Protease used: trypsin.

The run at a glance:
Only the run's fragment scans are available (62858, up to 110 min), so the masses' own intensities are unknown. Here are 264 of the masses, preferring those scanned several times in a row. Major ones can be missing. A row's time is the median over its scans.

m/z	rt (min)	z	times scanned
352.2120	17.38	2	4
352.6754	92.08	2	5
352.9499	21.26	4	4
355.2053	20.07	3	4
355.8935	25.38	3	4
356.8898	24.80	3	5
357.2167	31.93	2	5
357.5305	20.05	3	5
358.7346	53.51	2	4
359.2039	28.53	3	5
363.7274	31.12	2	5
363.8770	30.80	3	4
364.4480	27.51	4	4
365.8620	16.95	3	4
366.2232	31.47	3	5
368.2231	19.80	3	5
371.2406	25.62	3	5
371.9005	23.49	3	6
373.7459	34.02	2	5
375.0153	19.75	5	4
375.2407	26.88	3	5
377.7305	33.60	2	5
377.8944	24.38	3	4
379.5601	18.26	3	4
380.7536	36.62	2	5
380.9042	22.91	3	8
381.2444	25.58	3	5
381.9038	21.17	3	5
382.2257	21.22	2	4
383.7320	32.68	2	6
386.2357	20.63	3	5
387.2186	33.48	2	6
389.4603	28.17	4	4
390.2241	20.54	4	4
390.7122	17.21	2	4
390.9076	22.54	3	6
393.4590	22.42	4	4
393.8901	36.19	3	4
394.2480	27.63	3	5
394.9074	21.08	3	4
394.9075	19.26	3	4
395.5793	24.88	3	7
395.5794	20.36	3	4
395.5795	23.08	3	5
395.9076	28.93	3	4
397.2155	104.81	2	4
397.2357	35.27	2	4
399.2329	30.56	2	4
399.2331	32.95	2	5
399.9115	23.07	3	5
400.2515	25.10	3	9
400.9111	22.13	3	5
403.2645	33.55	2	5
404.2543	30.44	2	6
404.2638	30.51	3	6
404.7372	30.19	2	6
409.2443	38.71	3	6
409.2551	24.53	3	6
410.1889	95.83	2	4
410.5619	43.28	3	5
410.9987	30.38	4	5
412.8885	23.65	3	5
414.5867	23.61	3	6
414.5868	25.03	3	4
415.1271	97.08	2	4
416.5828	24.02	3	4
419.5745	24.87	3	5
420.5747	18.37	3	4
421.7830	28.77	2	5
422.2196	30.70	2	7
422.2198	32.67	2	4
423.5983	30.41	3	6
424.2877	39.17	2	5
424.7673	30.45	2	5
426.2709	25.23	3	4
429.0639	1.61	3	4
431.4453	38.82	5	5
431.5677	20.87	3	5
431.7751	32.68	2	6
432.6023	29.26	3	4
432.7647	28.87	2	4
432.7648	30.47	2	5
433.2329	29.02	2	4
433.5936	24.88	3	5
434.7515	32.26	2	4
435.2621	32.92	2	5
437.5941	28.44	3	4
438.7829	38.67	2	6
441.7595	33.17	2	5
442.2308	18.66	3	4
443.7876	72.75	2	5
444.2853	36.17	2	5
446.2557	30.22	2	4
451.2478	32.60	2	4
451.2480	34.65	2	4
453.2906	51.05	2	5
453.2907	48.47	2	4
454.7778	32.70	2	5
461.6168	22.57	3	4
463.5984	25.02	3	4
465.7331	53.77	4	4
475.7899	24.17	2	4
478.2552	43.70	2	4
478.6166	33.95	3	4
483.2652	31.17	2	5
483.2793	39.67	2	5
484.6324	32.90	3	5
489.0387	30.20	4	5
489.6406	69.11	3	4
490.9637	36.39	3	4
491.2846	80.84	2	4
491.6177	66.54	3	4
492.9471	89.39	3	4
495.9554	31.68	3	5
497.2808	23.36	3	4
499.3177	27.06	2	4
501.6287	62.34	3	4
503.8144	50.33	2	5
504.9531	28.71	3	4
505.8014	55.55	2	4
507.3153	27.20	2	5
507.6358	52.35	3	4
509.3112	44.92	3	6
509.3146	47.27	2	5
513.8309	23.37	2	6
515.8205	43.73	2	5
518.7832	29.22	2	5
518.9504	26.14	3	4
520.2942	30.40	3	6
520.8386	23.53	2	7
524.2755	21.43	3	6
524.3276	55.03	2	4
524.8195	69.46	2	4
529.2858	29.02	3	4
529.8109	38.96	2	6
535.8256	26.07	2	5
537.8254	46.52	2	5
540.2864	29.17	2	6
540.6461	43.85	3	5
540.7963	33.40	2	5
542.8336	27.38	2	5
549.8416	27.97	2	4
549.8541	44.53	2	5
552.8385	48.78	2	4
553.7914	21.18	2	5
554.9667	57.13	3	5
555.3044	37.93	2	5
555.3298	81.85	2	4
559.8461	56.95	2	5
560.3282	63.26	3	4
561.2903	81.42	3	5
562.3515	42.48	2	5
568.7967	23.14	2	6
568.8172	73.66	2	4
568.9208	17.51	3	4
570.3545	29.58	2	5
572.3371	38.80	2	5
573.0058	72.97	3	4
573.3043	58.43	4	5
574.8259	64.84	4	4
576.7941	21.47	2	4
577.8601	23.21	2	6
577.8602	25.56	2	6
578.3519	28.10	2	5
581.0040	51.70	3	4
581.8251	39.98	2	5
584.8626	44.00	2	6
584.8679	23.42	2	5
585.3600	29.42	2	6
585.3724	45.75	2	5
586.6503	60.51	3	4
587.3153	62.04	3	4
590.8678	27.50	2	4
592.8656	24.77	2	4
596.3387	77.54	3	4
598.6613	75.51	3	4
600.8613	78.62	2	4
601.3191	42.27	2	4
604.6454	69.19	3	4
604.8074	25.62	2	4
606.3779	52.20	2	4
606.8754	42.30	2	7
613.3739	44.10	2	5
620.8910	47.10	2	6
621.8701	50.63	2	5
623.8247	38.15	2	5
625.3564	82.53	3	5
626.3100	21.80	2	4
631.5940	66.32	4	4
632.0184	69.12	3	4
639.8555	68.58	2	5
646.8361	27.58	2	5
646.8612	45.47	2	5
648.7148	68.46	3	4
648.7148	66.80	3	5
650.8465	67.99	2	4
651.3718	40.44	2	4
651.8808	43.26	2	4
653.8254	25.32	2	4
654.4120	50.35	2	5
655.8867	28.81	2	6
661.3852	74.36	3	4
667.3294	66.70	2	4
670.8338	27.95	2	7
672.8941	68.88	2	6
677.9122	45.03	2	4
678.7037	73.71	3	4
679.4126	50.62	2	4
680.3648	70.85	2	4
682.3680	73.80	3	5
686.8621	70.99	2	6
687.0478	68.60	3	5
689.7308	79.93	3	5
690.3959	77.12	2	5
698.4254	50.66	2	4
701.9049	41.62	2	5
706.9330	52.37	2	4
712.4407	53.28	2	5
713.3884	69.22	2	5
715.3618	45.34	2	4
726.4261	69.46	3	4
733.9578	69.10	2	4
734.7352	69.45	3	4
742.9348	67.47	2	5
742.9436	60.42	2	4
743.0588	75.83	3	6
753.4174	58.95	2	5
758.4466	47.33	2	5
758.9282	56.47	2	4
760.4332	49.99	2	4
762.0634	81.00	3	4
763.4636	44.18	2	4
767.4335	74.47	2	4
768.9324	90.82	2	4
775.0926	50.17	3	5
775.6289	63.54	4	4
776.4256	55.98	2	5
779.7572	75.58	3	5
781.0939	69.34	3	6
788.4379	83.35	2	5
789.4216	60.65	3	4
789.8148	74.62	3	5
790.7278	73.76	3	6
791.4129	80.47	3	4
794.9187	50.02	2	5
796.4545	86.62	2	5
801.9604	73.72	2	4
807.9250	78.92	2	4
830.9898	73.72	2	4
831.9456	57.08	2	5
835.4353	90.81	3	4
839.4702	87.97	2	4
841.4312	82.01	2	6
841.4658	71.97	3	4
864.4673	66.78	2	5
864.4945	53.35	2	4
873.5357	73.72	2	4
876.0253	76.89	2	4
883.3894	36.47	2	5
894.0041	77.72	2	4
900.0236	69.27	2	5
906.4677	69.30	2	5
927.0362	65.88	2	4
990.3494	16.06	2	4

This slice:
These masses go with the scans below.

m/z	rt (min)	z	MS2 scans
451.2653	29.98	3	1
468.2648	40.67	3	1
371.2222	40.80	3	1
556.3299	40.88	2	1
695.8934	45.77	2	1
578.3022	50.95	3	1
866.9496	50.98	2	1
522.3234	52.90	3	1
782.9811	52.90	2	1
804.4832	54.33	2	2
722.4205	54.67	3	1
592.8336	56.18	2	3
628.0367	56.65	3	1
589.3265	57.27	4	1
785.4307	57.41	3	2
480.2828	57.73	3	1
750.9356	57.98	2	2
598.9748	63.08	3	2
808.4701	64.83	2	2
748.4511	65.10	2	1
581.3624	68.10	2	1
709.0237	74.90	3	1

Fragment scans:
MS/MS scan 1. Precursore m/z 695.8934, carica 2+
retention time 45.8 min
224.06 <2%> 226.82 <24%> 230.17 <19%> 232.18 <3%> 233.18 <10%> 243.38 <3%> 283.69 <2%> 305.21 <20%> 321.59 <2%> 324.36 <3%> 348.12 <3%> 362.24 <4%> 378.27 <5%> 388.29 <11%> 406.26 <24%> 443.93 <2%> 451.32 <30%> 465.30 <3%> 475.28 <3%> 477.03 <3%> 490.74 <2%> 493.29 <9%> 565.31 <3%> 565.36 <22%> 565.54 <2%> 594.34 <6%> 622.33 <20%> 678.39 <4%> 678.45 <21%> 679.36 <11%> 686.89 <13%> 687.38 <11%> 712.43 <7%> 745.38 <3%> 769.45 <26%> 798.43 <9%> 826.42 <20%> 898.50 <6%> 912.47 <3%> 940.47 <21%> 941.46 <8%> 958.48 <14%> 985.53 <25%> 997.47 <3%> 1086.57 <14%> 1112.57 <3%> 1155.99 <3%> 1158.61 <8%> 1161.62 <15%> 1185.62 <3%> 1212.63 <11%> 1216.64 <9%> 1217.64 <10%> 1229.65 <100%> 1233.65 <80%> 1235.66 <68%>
Interpreted peaks:
305.21: tag ion
378.27: a1+
406.26: b1+
451.32: y1+
465.30: a2+
475.28: b2-H2O+
493.29: b2+
565.36: y2+
594.34: a3+
622.33: b3+
679.36: b4+
686.89: precursor-H2O++
687.38: precursor-NH3++
712.43: y3+
769.45: y4+
798.43: a5+
826.42: b5+
898.50: y5+
912.47: a6+
940.47: b6+
985.53: y6+
Matches:
1) [TMTpro]-TSEGFNK[TMTpro] (secure)

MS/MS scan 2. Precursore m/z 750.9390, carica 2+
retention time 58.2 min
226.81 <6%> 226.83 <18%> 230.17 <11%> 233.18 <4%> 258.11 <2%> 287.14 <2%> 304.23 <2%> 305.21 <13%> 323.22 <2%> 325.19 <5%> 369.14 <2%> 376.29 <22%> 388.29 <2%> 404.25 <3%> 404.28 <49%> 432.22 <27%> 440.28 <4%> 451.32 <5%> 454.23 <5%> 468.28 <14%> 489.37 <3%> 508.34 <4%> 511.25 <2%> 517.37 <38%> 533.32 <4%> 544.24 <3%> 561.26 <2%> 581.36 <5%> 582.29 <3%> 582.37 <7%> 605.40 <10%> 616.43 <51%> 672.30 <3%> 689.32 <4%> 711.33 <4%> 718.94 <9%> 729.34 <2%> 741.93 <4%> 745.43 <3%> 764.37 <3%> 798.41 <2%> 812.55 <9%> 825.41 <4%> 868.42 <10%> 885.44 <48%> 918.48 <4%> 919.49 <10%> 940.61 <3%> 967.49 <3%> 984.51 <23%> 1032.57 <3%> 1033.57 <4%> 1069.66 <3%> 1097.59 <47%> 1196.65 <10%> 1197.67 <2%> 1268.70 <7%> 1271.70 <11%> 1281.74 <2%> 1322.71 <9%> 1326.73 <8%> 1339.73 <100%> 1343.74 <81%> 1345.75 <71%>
Interpreted peaks:
258.11: internal-QE
287.14: y2-NH3+
305.21: tag ion
325.19: internal-PVQ
376.29: a1+
404.28: b1+
432.22: y4+
454.23: internal-PVQE
489.37: a2+
511.25: internal-PVQEG
517.37: b2+
544.24: y5-NH3+
561.26: y5+
582.29: internal-PVQEGA
616.43: b3+
672.30: y6-NH3+
689.32: y6+
741.93: precursor-H2O++
812.55: b5+
868.42: y8-NH3+
885.44: y8+
940.61: b6+
967.49: y9-NH3+
984.51: y9+
1069.66: b7+
1097.59: y10+
Matches:
1) [TMTpro]-VIVPVQEGAER (secure)

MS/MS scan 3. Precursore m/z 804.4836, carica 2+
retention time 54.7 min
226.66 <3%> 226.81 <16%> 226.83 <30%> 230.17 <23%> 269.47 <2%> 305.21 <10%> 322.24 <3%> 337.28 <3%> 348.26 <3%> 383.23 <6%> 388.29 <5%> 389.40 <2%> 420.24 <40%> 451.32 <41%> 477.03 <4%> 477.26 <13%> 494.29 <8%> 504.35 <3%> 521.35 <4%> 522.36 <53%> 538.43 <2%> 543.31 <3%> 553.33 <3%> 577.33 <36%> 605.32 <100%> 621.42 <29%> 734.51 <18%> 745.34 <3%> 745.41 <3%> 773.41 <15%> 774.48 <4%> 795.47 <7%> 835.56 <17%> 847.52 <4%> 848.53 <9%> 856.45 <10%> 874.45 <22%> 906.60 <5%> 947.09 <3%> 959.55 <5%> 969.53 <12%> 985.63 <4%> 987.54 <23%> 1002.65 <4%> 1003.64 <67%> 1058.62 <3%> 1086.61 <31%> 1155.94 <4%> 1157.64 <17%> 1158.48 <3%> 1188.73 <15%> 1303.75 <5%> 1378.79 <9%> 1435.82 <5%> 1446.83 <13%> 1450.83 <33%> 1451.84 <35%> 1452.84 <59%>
Interpreted peaks:
305.21: tag ion
383.23: internal-PATL
420.24: b1+
451.32: y1+
477.26: b2+
522.36: y2+
553.33: internal-PATLVA
577.33: a3+
605.32: b3+
621.42: y3+
734.51: y4+
745.41: a5+
773.41: b5+
795.47: precursor-H2O++
835.56: y5+
856.45: b6-H2O+
874.45: b6+
906.60: y6+
969.53: b7-H2O+
985.63: y7-H2O+
987.54: b7+
1003.64: y7+
1086.61: b8+
1157.64: b9+
1188.73: y9+
Matches:
1) [TMTpro]-DGQPATLVAK[TMTpro] (secure)

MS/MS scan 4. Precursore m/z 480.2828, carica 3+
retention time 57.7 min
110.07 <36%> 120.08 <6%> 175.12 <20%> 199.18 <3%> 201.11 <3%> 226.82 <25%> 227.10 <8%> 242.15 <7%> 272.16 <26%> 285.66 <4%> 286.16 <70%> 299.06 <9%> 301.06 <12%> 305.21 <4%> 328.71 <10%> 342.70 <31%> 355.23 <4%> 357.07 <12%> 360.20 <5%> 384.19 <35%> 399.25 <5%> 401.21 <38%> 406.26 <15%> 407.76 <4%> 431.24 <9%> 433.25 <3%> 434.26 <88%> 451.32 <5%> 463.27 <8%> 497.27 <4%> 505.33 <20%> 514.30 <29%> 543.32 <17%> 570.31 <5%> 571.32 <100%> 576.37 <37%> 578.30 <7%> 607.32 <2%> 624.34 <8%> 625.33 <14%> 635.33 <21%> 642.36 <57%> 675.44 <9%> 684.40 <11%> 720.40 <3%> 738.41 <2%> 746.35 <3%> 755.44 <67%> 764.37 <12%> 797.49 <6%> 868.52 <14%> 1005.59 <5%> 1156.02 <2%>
Interpreted peaks:
110.07: immonium H
175.12: y1+
201.11: y3++
227.10: internal-PE
242.15: internal-LQ
286.16: b2++
305.21: tag ion
342.70: b3++
355.23: internal-LLQ
384.19: y3-NH3+
399.25: b4++
401.21: y3+
406.26: a1+
434.26: b1+
463.27: b5++
497.27: y4-NH3+
514.30: y4+
543.32: a2+
571.32: b2+
624.34: y5-H2O+
625.33: y5-NH3+
642.36: y5+
684.40: b3+
738.41: y6-NH3+
755.44: y6+
797.49: b4+
868.52: y7+
1005.59: y8+
Matches:
1) [TMTpro]-EHLLQLPER (secure)
Probably co-isolated: [TMTpro]-TVAVEGFANAR, charge 3, m/z 480.27; its peaks: y3+ 360.20, y4+ 431.24, b2+ 505.33, b3+ 576.37, y5+ 578.30, y6+ 635.33, b4+ 675.44, y7+ 764.37

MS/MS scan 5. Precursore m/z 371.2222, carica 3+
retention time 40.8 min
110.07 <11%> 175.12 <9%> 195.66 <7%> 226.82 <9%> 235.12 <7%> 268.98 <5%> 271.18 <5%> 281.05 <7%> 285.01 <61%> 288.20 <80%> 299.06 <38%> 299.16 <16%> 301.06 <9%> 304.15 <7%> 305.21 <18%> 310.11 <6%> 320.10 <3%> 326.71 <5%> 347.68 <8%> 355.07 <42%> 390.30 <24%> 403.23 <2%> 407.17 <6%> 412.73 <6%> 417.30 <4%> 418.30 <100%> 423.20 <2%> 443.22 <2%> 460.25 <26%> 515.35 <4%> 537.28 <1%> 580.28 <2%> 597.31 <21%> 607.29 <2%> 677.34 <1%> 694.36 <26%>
Interpreted peaks:
110.07: immonium H
175.12: y1+
235.12: internal-PH
271.18: y2-NH3+
288.20: y2+
299.16: y5++
305.21: tag ion
310.11: internal-HGD
326.71: b3++
347.68: y6++
390.30: a1+
403.23: y3+
407.17: internal-PHGD
412.73: b5++
418.30: b1+
423.20: internal-HGDI
443.22: y4-NH3+
460.25: y4+
515.35: b2+
580.28: y5-NH3+
597.31: y5+
677.34: y6-NH3+
694.36: y6+
Matches:
1) [TMTpro]-IPHGDIR (secure)

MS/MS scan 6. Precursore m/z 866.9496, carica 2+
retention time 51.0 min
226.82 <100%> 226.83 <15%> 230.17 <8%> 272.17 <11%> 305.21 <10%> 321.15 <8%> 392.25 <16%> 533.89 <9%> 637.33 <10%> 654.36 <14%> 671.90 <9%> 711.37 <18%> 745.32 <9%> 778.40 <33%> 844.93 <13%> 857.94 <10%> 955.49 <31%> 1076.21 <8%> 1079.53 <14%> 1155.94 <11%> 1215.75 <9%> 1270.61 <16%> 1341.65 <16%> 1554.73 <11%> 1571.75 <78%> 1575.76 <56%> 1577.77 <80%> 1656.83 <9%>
Interpreted peaks:
272.17: y2+
305.21: tag ion
392.25: b1+
637.33: y6-NH3+
654.36: y6+
711.37: y7+
778.40: b6+
857.94: precursor-H2O++
955.49: y9+
1079.53: b9+
1270.61: y13+
1341.65: y14+
Matches:
1) [TMTpro]-SAGGSNPFGPPSTPR (probable)

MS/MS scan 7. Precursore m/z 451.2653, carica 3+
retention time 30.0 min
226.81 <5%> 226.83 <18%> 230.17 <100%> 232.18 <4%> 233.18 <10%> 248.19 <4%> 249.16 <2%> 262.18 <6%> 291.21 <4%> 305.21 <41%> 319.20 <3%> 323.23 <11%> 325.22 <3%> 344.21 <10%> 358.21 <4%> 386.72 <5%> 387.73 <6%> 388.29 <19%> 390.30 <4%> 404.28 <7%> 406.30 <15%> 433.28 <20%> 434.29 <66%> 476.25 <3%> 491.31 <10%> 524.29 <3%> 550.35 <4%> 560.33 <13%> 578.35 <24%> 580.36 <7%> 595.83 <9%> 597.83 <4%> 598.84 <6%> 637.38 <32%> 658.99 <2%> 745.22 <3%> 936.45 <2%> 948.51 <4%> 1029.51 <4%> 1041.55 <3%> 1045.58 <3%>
Interpreted peaks:
305.21: tag ion
358.21: b4++
386.72: b5++
387.73: y4++
404.28: b1+
434.29: y1-NH3+
491.31: b2+
550.35: a3+
560.33: b3-H2O+
578.35: b3+
580.36: y2+
637.38: y3+
948.51: y6+
Matches:
1) [TMTpro]-VSSHGEK[TMTpro] (secure)

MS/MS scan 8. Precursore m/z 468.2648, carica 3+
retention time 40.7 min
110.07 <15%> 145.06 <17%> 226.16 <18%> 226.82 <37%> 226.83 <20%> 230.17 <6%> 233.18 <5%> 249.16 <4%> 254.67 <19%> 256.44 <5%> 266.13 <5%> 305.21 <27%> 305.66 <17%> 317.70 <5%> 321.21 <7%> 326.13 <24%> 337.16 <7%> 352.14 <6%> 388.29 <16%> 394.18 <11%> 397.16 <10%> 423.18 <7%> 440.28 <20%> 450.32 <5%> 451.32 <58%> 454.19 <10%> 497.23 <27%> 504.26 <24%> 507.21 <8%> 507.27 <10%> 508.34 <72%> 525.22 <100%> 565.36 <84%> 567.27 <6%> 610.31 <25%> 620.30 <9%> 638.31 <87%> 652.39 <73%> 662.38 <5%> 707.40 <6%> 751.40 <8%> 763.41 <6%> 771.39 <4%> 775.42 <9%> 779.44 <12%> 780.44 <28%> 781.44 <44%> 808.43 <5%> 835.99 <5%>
Interpreted peaks:
110.07: immonium H
145.06: internal-SG
226.16: y1++
254.67: y2++
266.13: internal-GHA
305.21: tag ion
317.70: y4-H2O++
326.13: b3+
337.16: internal-HAGA
397.16: b4+
451.32: y1+
454.19: b5+
497.23: a6+
507.21: b6-H2O+
508.34: y2+
525.22: b6+
565.36: y3+
610.31: a7+
620.30: b7-H2O+
638.31: b7+
652.39: y4+
751.40: b8+
Matches:
1) MGHAGAIISGGK[TMTpro] (secure)

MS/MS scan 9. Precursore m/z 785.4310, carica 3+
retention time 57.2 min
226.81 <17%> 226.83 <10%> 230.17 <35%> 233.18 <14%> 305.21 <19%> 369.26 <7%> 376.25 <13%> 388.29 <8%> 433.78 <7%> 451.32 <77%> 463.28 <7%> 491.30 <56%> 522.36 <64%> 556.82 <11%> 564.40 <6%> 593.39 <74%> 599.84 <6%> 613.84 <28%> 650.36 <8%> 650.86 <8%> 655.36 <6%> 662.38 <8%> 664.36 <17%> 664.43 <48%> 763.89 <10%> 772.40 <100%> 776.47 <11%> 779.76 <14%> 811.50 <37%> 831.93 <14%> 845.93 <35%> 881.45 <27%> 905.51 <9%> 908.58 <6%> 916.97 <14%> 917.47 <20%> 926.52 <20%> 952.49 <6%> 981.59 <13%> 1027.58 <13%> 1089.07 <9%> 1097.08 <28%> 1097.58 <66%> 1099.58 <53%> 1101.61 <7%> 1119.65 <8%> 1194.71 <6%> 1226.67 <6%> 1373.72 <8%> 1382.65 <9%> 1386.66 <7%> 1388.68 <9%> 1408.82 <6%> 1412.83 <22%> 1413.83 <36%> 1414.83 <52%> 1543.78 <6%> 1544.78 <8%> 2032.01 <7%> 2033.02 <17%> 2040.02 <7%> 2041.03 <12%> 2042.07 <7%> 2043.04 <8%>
Interpreted peaks:
305.21: tag ion
369.26: b1++
433.78: b2++
451.32: y1+
491.30: b3++
522.36: y2+
556.82: b4++
593.39: y3+
613.84: b5++
655.36: b6-H2O++
664.36: b6++
664.43: y4+
763.89: b8-NH3++
772.40: b8++
779.76: precursor-NH3+++
811.50: y5+
845.93: b9++
881.45: b10++
916.97: b11++
917.47: b11++ M+1
926.52: y6+
952.49: b12++
981.59: b3+
1027.58: y7+
1226.67: b5+
1373.72: y10+
1543.78: b8+
1544.78: b8+ M+1
Matches:
1) [TMTpro]-K[TMTpro]EDMNTTDFAAAK[TMTpro] (secure)

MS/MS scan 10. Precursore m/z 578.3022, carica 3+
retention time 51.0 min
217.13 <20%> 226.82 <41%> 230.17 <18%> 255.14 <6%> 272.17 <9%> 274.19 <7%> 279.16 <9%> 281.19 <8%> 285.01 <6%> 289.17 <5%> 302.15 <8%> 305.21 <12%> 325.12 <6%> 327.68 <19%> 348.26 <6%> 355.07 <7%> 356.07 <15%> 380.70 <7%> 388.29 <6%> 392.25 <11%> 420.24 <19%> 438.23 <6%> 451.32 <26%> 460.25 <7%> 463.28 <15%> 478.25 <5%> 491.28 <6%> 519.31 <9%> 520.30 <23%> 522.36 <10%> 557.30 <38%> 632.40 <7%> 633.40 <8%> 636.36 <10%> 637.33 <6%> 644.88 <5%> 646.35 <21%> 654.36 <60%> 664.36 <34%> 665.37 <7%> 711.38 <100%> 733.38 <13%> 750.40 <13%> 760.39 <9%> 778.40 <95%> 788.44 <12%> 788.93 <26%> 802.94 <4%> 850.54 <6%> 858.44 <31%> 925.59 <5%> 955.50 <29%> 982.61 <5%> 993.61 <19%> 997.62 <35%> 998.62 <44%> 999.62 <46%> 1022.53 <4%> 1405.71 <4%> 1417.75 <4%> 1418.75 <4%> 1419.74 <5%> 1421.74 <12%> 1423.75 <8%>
Same neutral mass as scan 6, at another charge and at about the same time. Recurring here: that scan's b1+, b6+, y2+, y6+, y7+ and y9+.
Interpreted peaks:
255.14: y2-NH3+
272.17: y2+
279.16: y5++
302.15: internal-PFG
305.21: tag ion
327.68: y6++
392.25: b1+
460.25: y4+
463.28: b2+
478.25: y9++
520.30: b3+
557.30: y5+
636.36: a5+
637.33: y6-NH3+
646.35: b5-H2O+
654.36: y6+
664.36: b5+
711.38: y7+
750.40: a6+
760.39: b6-H2O+
778.40: b6+
858.44: y8+
955.50: y9+
1022.53: b8+
Matches:
1) [TMTpro]-SAGGSNPFGPPSTPR (secure)

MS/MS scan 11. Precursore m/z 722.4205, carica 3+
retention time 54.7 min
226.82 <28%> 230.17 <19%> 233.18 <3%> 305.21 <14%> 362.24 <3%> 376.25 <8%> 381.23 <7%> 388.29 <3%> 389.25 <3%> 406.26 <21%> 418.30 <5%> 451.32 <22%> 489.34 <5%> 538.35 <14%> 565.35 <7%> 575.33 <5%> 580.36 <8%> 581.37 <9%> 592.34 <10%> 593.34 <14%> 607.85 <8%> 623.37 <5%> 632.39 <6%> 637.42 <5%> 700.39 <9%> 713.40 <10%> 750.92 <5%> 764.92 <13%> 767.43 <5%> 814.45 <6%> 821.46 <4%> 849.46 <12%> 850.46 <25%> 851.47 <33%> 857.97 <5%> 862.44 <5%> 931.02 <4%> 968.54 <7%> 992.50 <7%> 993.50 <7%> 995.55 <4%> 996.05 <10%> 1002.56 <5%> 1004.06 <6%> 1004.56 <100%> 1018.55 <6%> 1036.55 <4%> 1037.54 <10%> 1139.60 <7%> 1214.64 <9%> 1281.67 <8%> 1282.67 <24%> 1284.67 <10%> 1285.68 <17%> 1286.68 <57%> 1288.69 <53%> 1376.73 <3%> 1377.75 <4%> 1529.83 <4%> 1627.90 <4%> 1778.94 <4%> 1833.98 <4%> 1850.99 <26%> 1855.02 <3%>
Interpreted peaks:
305.21: tag ion
418.30: b1+
451.32: y1+
538.35: y2+
607.85: b8++
632.39: b3+
637.42: y3+
700.39: b10++
764.92: b11++
767.43: y11++
814.45: b12++
857.97: b13++
1377.75: y10+
1627.90: b12+
Matches:
1) [TMTpro]-LVDRPTVQ[Deamidated]ANEVSK[TMTpro] (probable)

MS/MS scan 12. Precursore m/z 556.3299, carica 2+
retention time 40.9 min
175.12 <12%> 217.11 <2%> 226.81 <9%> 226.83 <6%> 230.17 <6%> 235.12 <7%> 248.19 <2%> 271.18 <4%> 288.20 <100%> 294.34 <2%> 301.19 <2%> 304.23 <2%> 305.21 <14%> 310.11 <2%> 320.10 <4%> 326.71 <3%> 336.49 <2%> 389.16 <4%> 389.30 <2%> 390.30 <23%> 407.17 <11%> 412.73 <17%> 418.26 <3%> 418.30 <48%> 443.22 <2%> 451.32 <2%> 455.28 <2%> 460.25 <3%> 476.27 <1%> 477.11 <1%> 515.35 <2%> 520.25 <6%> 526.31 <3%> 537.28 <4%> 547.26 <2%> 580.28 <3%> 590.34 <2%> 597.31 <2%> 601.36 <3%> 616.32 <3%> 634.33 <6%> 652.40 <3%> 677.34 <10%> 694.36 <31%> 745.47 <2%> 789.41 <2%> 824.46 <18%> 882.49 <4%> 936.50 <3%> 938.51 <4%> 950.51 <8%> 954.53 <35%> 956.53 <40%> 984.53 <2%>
The same neutral mass as scan 5, at another charge and at about the same time. Shared peaks include that scan's b1+, b2+, b5++, y1+, y2+, y4+, y5+ and y6+.
Interpreted peaks:
175.12: y1+
235.12: internal-PH
271.18: y2-NH3+
288.20: y2+
305.21: tag ion
310.11: internal-HGD
390.30: a1+
407.17: internal-PHGD
412.73: b5++
418.30: b1+
443.22: y4-NH3+
460.25: y4+
515.35: b2+
520.25: internal-PHGDI
580.28: y5-NH3+
597.31: y5+
652.40: b3+
677.34: y6-NH3+
694.36: y6+
824.46: b5+
Matches:
1) [TMTpro]-IPHGDIR (probable)

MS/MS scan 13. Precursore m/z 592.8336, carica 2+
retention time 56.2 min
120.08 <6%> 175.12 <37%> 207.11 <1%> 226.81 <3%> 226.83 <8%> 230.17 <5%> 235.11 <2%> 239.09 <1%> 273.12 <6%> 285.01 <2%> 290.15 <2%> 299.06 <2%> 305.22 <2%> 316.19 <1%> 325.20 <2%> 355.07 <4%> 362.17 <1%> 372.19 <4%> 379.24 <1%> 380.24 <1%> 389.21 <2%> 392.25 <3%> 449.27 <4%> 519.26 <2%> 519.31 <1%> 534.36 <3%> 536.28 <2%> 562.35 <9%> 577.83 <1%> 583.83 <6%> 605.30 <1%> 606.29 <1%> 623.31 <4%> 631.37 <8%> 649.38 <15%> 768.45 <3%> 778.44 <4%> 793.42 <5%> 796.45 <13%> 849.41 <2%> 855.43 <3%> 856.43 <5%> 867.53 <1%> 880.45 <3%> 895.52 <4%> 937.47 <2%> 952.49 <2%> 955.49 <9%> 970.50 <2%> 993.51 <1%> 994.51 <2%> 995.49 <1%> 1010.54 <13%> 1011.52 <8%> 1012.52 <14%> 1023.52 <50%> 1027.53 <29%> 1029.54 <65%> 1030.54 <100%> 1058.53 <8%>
Interpreted peaks:
120.08: immonium F
175.12: y1+
273.12: y2-NH3+
290.15: y2+
305.22: tag ion
362.17: internal-FVD
372.19: y3-NH3+
389.21: y3+
392.25: b1+
449.27: b2+
519.26: y4-NH3+
534.36: a3+
536.28: y4+
562.35: b3+
583.83: precursor-H2O++
605.30: y5-H2O+
606.29: y5-NH3+
623.31: y5+
631.37: b4-H2O+
649.38: b4+
768.45: a5+
778.44: b5-H2O+
793.42: y7+
796.45: b5+
867.53: a6+
895.52: b6+
1010.54: b7+
Matches:
1) [TMTpro]-SGISFVDR (secure)

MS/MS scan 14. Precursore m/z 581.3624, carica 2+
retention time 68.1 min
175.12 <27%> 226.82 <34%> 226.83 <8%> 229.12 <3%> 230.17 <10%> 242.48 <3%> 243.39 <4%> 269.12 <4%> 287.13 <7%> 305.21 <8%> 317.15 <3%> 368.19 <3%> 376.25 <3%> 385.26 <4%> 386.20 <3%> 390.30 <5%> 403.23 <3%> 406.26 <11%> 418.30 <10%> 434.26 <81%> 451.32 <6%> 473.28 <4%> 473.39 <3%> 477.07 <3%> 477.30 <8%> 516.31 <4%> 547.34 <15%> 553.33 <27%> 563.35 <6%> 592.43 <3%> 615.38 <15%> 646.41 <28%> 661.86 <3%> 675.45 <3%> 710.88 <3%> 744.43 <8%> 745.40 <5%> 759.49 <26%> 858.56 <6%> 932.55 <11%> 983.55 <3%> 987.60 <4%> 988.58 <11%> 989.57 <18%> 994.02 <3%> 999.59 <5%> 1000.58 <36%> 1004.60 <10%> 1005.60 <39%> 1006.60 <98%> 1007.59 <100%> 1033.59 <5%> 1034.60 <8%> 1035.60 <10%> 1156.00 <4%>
Interpreted peaks:
175.12: y1+
287.13: y2-NH3+
305.21: tag ion
386.20: y3-NH3+
390.30: a1+
403.23: y3+
418.30: b1+
516.31: y4+
547.34: b2+
615.38: y5+
646.41: b3+
744.43: y6+
759.49: b4+
858.56: b5+
987.60: b6+
Matches:
1) [TMTpro]-IEVLVER (secure)

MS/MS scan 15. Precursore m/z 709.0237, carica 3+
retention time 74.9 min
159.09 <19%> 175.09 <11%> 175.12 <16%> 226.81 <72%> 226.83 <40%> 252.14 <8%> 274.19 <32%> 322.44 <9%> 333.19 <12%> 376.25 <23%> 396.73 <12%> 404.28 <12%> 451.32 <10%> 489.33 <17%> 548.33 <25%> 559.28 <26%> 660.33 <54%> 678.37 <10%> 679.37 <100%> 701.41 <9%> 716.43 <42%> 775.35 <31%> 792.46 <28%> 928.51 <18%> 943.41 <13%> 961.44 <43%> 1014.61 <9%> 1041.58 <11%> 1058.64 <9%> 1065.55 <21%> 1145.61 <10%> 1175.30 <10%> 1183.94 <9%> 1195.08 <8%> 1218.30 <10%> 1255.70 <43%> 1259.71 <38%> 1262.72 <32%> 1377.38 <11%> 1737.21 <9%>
Interpreted peaks:
159.09: immonium W
175.12: y1+
333.19: y3+
404.28: b1+
548.33: b3+
559.28: y5+
660.33: y6+
679.37: b4+
775.35: y7+
792.46: b5+
961.44: y8+
1065.55: b8+
Matches:
1) [TMTpro]-VSGMIESGVWDTPESAR (secure)

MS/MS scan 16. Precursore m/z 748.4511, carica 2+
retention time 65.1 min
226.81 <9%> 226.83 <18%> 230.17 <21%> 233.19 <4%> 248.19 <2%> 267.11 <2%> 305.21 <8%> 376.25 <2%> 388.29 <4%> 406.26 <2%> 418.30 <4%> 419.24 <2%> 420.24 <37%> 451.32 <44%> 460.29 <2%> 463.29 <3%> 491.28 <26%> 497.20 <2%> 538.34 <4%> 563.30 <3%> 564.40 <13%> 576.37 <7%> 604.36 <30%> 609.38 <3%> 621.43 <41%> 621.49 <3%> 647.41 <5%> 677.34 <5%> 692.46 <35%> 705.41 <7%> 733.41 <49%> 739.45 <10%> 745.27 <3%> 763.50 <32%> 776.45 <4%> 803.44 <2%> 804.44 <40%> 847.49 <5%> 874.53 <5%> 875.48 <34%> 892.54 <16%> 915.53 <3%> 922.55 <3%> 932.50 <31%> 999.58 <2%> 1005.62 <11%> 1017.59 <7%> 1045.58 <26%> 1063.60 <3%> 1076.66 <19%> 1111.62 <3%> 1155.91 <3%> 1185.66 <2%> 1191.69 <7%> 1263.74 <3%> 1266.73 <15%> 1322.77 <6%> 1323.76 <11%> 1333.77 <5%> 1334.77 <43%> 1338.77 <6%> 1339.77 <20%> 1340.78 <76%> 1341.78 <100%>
Interpreted peaks:
305.21: tag ion
420.24: b1+
451.32: y1+
463.29: a2+
491.28: b2+
564.40: y2+
576.37: a3+
604.36: b3+
621.43: y3+
692.46: y4+
705.41: a4+
733.41: b4+
739.45: precursor-H2O++
763.50: y5+
776.45: a5+
804.44: b5+
874.53: y6-H2O+
875.48: b6+
892.54: y6+
932.50: b7+
1005.62: y7+
1017.59: a8+
1045.58: b8+
1076.66: y8+
Matches:
1) [TMTpro]-DALEAAGLK[TMTpro] (secure)

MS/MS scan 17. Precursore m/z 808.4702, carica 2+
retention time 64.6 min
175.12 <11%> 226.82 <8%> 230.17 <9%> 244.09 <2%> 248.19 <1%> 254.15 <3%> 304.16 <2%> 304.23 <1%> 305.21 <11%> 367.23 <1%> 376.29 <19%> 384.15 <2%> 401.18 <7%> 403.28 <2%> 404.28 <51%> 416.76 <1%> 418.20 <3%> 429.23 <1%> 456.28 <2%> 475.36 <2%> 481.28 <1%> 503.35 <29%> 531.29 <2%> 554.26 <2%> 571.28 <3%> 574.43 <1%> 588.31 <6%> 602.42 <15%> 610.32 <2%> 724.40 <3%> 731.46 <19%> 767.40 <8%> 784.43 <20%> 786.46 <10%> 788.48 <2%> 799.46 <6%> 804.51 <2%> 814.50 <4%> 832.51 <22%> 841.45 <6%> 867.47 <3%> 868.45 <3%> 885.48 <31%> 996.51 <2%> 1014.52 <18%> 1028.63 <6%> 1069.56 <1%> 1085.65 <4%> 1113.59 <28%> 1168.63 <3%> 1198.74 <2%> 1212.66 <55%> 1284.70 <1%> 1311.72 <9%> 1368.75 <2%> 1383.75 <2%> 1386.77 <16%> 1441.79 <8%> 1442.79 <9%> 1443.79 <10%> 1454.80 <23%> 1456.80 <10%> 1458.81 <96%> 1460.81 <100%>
Interpreted peaks:
175.12: y1+
244.09: internal-NE
254.15: internal-PVG
304.16: y2+
305.21: tag ion
367.23: internal-PVGL
376.29: a1+
401.18: y3-NH3+
404.28: b1+
418.20: y3+
429.23: internal-VVET
475.36: a2+
481.28: internal-PVGLN
503.35: b2+
531.29: y4+
571.28: y5-NH3+
574.43: a3+
588.31: y5+
602.42: b3+
610.32: internal-PVGLNE
731.46: b4+
767.40: y7-NH3+
784.43: y7+
799.46: precursor-H2O++
804.51: a5+
814.50: b5-H2O+
832.51: b5+
867.47: y8-H2O+
868.45: y8-NH3+
885.48: y8+
996.51: y9-H2O+
1014.52: y9+
1028.63: b7+
1085.65: b8+
1113.59: y10+
1198.74: b9+
1212.66: y11+
Matches:
1) [TMTpro]-VVVETPVGLNER (secure)

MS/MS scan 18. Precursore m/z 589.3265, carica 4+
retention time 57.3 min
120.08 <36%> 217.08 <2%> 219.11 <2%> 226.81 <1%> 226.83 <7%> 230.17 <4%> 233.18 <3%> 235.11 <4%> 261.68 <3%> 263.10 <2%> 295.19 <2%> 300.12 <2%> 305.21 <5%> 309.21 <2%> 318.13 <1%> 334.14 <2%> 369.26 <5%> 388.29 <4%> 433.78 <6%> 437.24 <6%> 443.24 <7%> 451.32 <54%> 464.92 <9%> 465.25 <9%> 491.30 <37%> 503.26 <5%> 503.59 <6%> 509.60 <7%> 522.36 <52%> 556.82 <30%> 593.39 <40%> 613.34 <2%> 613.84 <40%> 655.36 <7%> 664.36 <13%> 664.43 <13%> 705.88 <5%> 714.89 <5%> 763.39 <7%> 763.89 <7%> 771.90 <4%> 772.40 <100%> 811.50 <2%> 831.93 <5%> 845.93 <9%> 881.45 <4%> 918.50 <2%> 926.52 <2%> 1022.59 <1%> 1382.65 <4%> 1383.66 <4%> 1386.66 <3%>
Same neutral mass as scan 9, in a different charge state and at about the same time. Recurring here: that scan's b9++, b10++, y1+, y2+, y3+, y4+, y5+ and y6+.
Interpreted peaks:
120.08: immonium F
217.08: internal-TD
219.11: internal-FA
235.11: internal-DF-CO
261.68: y2++
263.10: internal-DF
300.12: internal-TTD-H2O
305.21: tag ion
318.13: internal-TTD
334.14: internal-DFA
369.26: b1++
433.78: b2++
451.32: y1+
491.30: b3++
522.36: y2+
556.82: b4++
593.39: y3+
613.84: b5++
655.36: b6-H2O++
664.36: b6++
664.43: y4+
705.88: b7-H2O++
714.89: b7++
763.39: b8-H2O++
763.89: b8-NH3++
772.40: b8++
811.50: y5+
845.93: b9++
881.45: b10++
926.52: y6+
Matches:
1) [TMTpro]-K[TMTpro]EDMNTTDFAAAK[TMTpro] (secure)

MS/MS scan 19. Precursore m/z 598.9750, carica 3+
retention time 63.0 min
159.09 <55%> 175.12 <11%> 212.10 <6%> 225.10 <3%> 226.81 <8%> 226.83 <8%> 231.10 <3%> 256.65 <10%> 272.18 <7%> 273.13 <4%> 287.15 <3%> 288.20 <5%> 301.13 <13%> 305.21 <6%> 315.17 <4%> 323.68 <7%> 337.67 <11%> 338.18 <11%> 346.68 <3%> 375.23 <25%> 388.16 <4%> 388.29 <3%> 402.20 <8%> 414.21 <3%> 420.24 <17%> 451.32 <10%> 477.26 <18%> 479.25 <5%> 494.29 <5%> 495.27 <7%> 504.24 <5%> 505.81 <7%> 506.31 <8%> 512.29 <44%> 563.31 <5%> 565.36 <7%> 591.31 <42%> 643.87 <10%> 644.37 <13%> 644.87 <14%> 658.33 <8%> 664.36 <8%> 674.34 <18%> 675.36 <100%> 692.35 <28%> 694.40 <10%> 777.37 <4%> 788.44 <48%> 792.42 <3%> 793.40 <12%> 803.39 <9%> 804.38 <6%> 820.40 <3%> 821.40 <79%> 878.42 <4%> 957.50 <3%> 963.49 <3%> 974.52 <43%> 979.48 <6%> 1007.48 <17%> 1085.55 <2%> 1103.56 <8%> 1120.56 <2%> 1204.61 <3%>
Interpreted peaks:
159.09: immonium W
175.12: y1+
225.10: internal-HS
231.10: internal-TE
256.65: y4++
273.13: internal-YH-CO
288.20: y2+
301.13: internal-YH
305.21: tag ion
338.18: y5++
375.23: y3+
388.16: internal-YHS
414.21: internal-IYH
420.24: b1+
477.26: b2+
479.25: y7-NH3++
494.29: y4-H2O+
495.27: y4-NH3+
512.29: y4+
563.31: a3+
591.31: b3+
658.33: y5-NH3+
664.36: a4+
674.34: b4-H2O+
675.36: y5+
692.35: b4+
788.44: y6+
793.40: a5+
803.39: b5-H2O+
804.38: b5-NH3+
821.40: b5+
957.50: y7-NH3+
974.52: y7+
979.48: a6+
1007.48: b6+
1085.55: y8-H2O+
1103.56: y8+
1120.56: b7+
1204.61: y9+
Matches:
1) [TMTpro]-DGNTEWIYHSLR (secure)

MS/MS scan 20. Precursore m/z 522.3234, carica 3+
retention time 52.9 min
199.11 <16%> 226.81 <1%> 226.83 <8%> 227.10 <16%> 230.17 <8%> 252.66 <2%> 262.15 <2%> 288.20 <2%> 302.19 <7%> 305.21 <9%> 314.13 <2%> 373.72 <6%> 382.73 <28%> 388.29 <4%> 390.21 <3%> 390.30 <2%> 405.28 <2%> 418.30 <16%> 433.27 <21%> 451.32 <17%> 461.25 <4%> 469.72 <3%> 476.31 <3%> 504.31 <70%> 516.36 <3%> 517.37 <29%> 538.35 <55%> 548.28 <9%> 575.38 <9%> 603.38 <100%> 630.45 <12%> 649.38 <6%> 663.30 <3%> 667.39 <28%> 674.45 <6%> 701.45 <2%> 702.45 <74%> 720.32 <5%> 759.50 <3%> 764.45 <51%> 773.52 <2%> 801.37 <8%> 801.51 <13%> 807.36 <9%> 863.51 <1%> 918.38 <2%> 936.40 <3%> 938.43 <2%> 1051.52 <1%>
Interpreted peaks:
199.11: internal-PE-CO
227.10: internal-PE
305.21: tag ion
314.13: internal-PES
373.72: y4-H2O++
382.73: y4++
405.28: a1+
433.27: b1+
451.32: y1+
476.31: a2+
504.31: b2+
538.35: y2+
575.38: a3+
603.38: b3+
649.38: y3-H2O+
667.39: y3+
674.45: a4+
702.45: b4+
764.45: y4+
773.52: a5+
801.51: b5+
863.51: y5+
Matches:
1) [TMTpro]-QAVVVPESK[TMTpro] (secure)
Probably co-isolated: [TMTpro]-LVIESGDSAQSR, charge 3, m/z 522.62; its peaks: y2+ 262.15, y3+ 390.21, y4+ 461.25, b2+ 517.37, y5+ 548.28, b3+ 630.45, y6+ 663.30, y7+ 720.32, b4+ 759.50, y8+ 807.36, y9+ 936.40

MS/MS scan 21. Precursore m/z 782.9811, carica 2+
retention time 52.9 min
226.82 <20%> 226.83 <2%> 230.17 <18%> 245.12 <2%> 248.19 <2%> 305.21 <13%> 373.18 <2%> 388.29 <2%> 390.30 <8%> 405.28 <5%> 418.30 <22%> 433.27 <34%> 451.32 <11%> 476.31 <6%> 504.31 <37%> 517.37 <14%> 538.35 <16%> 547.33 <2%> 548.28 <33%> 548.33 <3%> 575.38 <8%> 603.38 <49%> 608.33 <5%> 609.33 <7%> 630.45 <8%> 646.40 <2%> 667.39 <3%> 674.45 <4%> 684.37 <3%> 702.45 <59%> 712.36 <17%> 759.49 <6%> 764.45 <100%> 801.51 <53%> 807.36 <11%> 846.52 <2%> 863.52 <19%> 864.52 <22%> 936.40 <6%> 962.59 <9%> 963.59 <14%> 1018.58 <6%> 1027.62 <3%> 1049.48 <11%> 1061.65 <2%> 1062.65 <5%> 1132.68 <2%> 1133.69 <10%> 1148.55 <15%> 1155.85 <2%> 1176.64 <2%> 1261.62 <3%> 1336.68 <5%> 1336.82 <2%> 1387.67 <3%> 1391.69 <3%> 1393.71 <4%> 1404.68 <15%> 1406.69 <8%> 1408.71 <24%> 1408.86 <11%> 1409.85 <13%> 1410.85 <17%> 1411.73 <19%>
Same neutral mass as scan 20, at another charge and at about the same time. Recurring here: that scan's b3+, b4+, b5+, y1+, y2+, y3+, y4+ and y5+.
Interpreted peaks:
305.21: tag ion
405.28: a1+
433.27: b1+
451.32: y1+
476.31: a2+
504.31: b2+
538.35: y2+
575.38: a3+
603.38: b3+
667.39: y3+
674.45: a4+
702.45: b4+
764.45: y4+
801.51: b5+
863.52: y5+
962.59: y6+
1027.62: b7+
1061.65: y7+
Matches:
1) [TMTpro]-QAVVVPESK[TMTpro] (secure)
Probably co-isolated: [TMTpro]-LVIESGDSAQSR, charge 2, m/z 783.43; its peaks: b2+ 517.37, y5+ 548.28, b3+ 630.45, b4+ 759.49, y8+ 807.36, b5+ 846.52, y9+ 936.40, b7+ 1018.58, y10+ 1049.48, y11+ 1148.55, b9+ 1176.64

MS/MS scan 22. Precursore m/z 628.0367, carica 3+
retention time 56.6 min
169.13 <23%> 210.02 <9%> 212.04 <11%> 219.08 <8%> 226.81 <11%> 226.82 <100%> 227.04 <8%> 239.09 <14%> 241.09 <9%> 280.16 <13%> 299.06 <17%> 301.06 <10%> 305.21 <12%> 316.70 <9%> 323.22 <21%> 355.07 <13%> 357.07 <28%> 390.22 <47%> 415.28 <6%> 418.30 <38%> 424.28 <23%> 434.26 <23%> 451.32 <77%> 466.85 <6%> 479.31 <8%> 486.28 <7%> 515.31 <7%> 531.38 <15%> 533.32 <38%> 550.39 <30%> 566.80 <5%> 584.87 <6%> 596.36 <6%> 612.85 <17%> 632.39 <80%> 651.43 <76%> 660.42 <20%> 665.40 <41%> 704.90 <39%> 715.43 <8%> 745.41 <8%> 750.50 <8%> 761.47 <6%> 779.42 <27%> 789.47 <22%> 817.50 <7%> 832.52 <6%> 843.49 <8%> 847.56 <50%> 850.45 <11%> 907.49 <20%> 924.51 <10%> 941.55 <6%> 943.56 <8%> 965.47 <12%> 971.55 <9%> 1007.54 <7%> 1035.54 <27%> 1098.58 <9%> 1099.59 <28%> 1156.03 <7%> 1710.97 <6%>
Interpreted peaks:
219.08: internal-M[Oxidation]A
305.21: tag ion
415.28: y5-H2O++
424.28: y5++
434.26: b1+
451.32: y1+
479.31: y6-H2O++
515.31: b2-H2O+
533.32: b2+
550.39: y2+
632.39: b3+
651.43: y3+
715.43: b4-CH4SO+
750.50: y4+
779.42: b4+
843.49: b6-CH4SO+
847.56: y5+
907.49: b6+
941.55: precursor++
971.55: b7-CH4SO+
1007.54: a7+
1035.54: b7+
Matches:
1) [TMTpro]-EVVM[Oxidation]AGQPVTVK[TMTpro] (secure)

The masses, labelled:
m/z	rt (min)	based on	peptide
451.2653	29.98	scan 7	[TMTpro]-VSSHGEK[TMTpro]
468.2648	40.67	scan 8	MGHAGAIISGGK[TMTpro]
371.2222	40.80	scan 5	[TMTpro]-IPHGDIR
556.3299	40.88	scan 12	[TMTpro]-IPHGDIR
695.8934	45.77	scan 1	[TMTpro]-TSEGFNK[TMTpro]
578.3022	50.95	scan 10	[TMTpro]-SAGGSNPFGPPSTPR
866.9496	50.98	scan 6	[TMTpro]-SAGGSNPFGPPSTPR
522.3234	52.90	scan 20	[TMTpro]-QAVVVPESK[TMTpro]
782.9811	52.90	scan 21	[TMTpro]-QAVVVPESK[TMTpro]
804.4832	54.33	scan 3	[TMTpro]-DGQPATLVAK[TMTpro]
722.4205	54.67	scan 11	[TMTpro]-LVDRPTVQ[Deamidated]ANEVSK[TMTpro]
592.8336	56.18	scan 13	[TMTpro]-SGISFVDR
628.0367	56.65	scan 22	[TMTpro]-EVVM[Oxidation]AGQPVTVK[TMTpro]
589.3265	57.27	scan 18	[TMTpro]-K[TMTpro]EDMNTTDFAAAK[TMTpro]
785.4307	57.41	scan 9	[TMTpro]-K[TMTpro]EDMNTTDFAAAK[TMTpro]
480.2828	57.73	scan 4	[TMTpro]-EHLLQLPER
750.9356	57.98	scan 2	[TMTpro]-VIVPVQEGAER
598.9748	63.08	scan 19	[TMTpro]-DGNTEWIYHSLR
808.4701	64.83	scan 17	[TMTpro]-VVVETPVGLNER
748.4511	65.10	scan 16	[TMTpro]-DALEAAGLK[TMTpro]
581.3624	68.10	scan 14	[TMTpro]-IEVLVER
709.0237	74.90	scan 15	[TMTpro]-VSGMIESGVWDTPESAR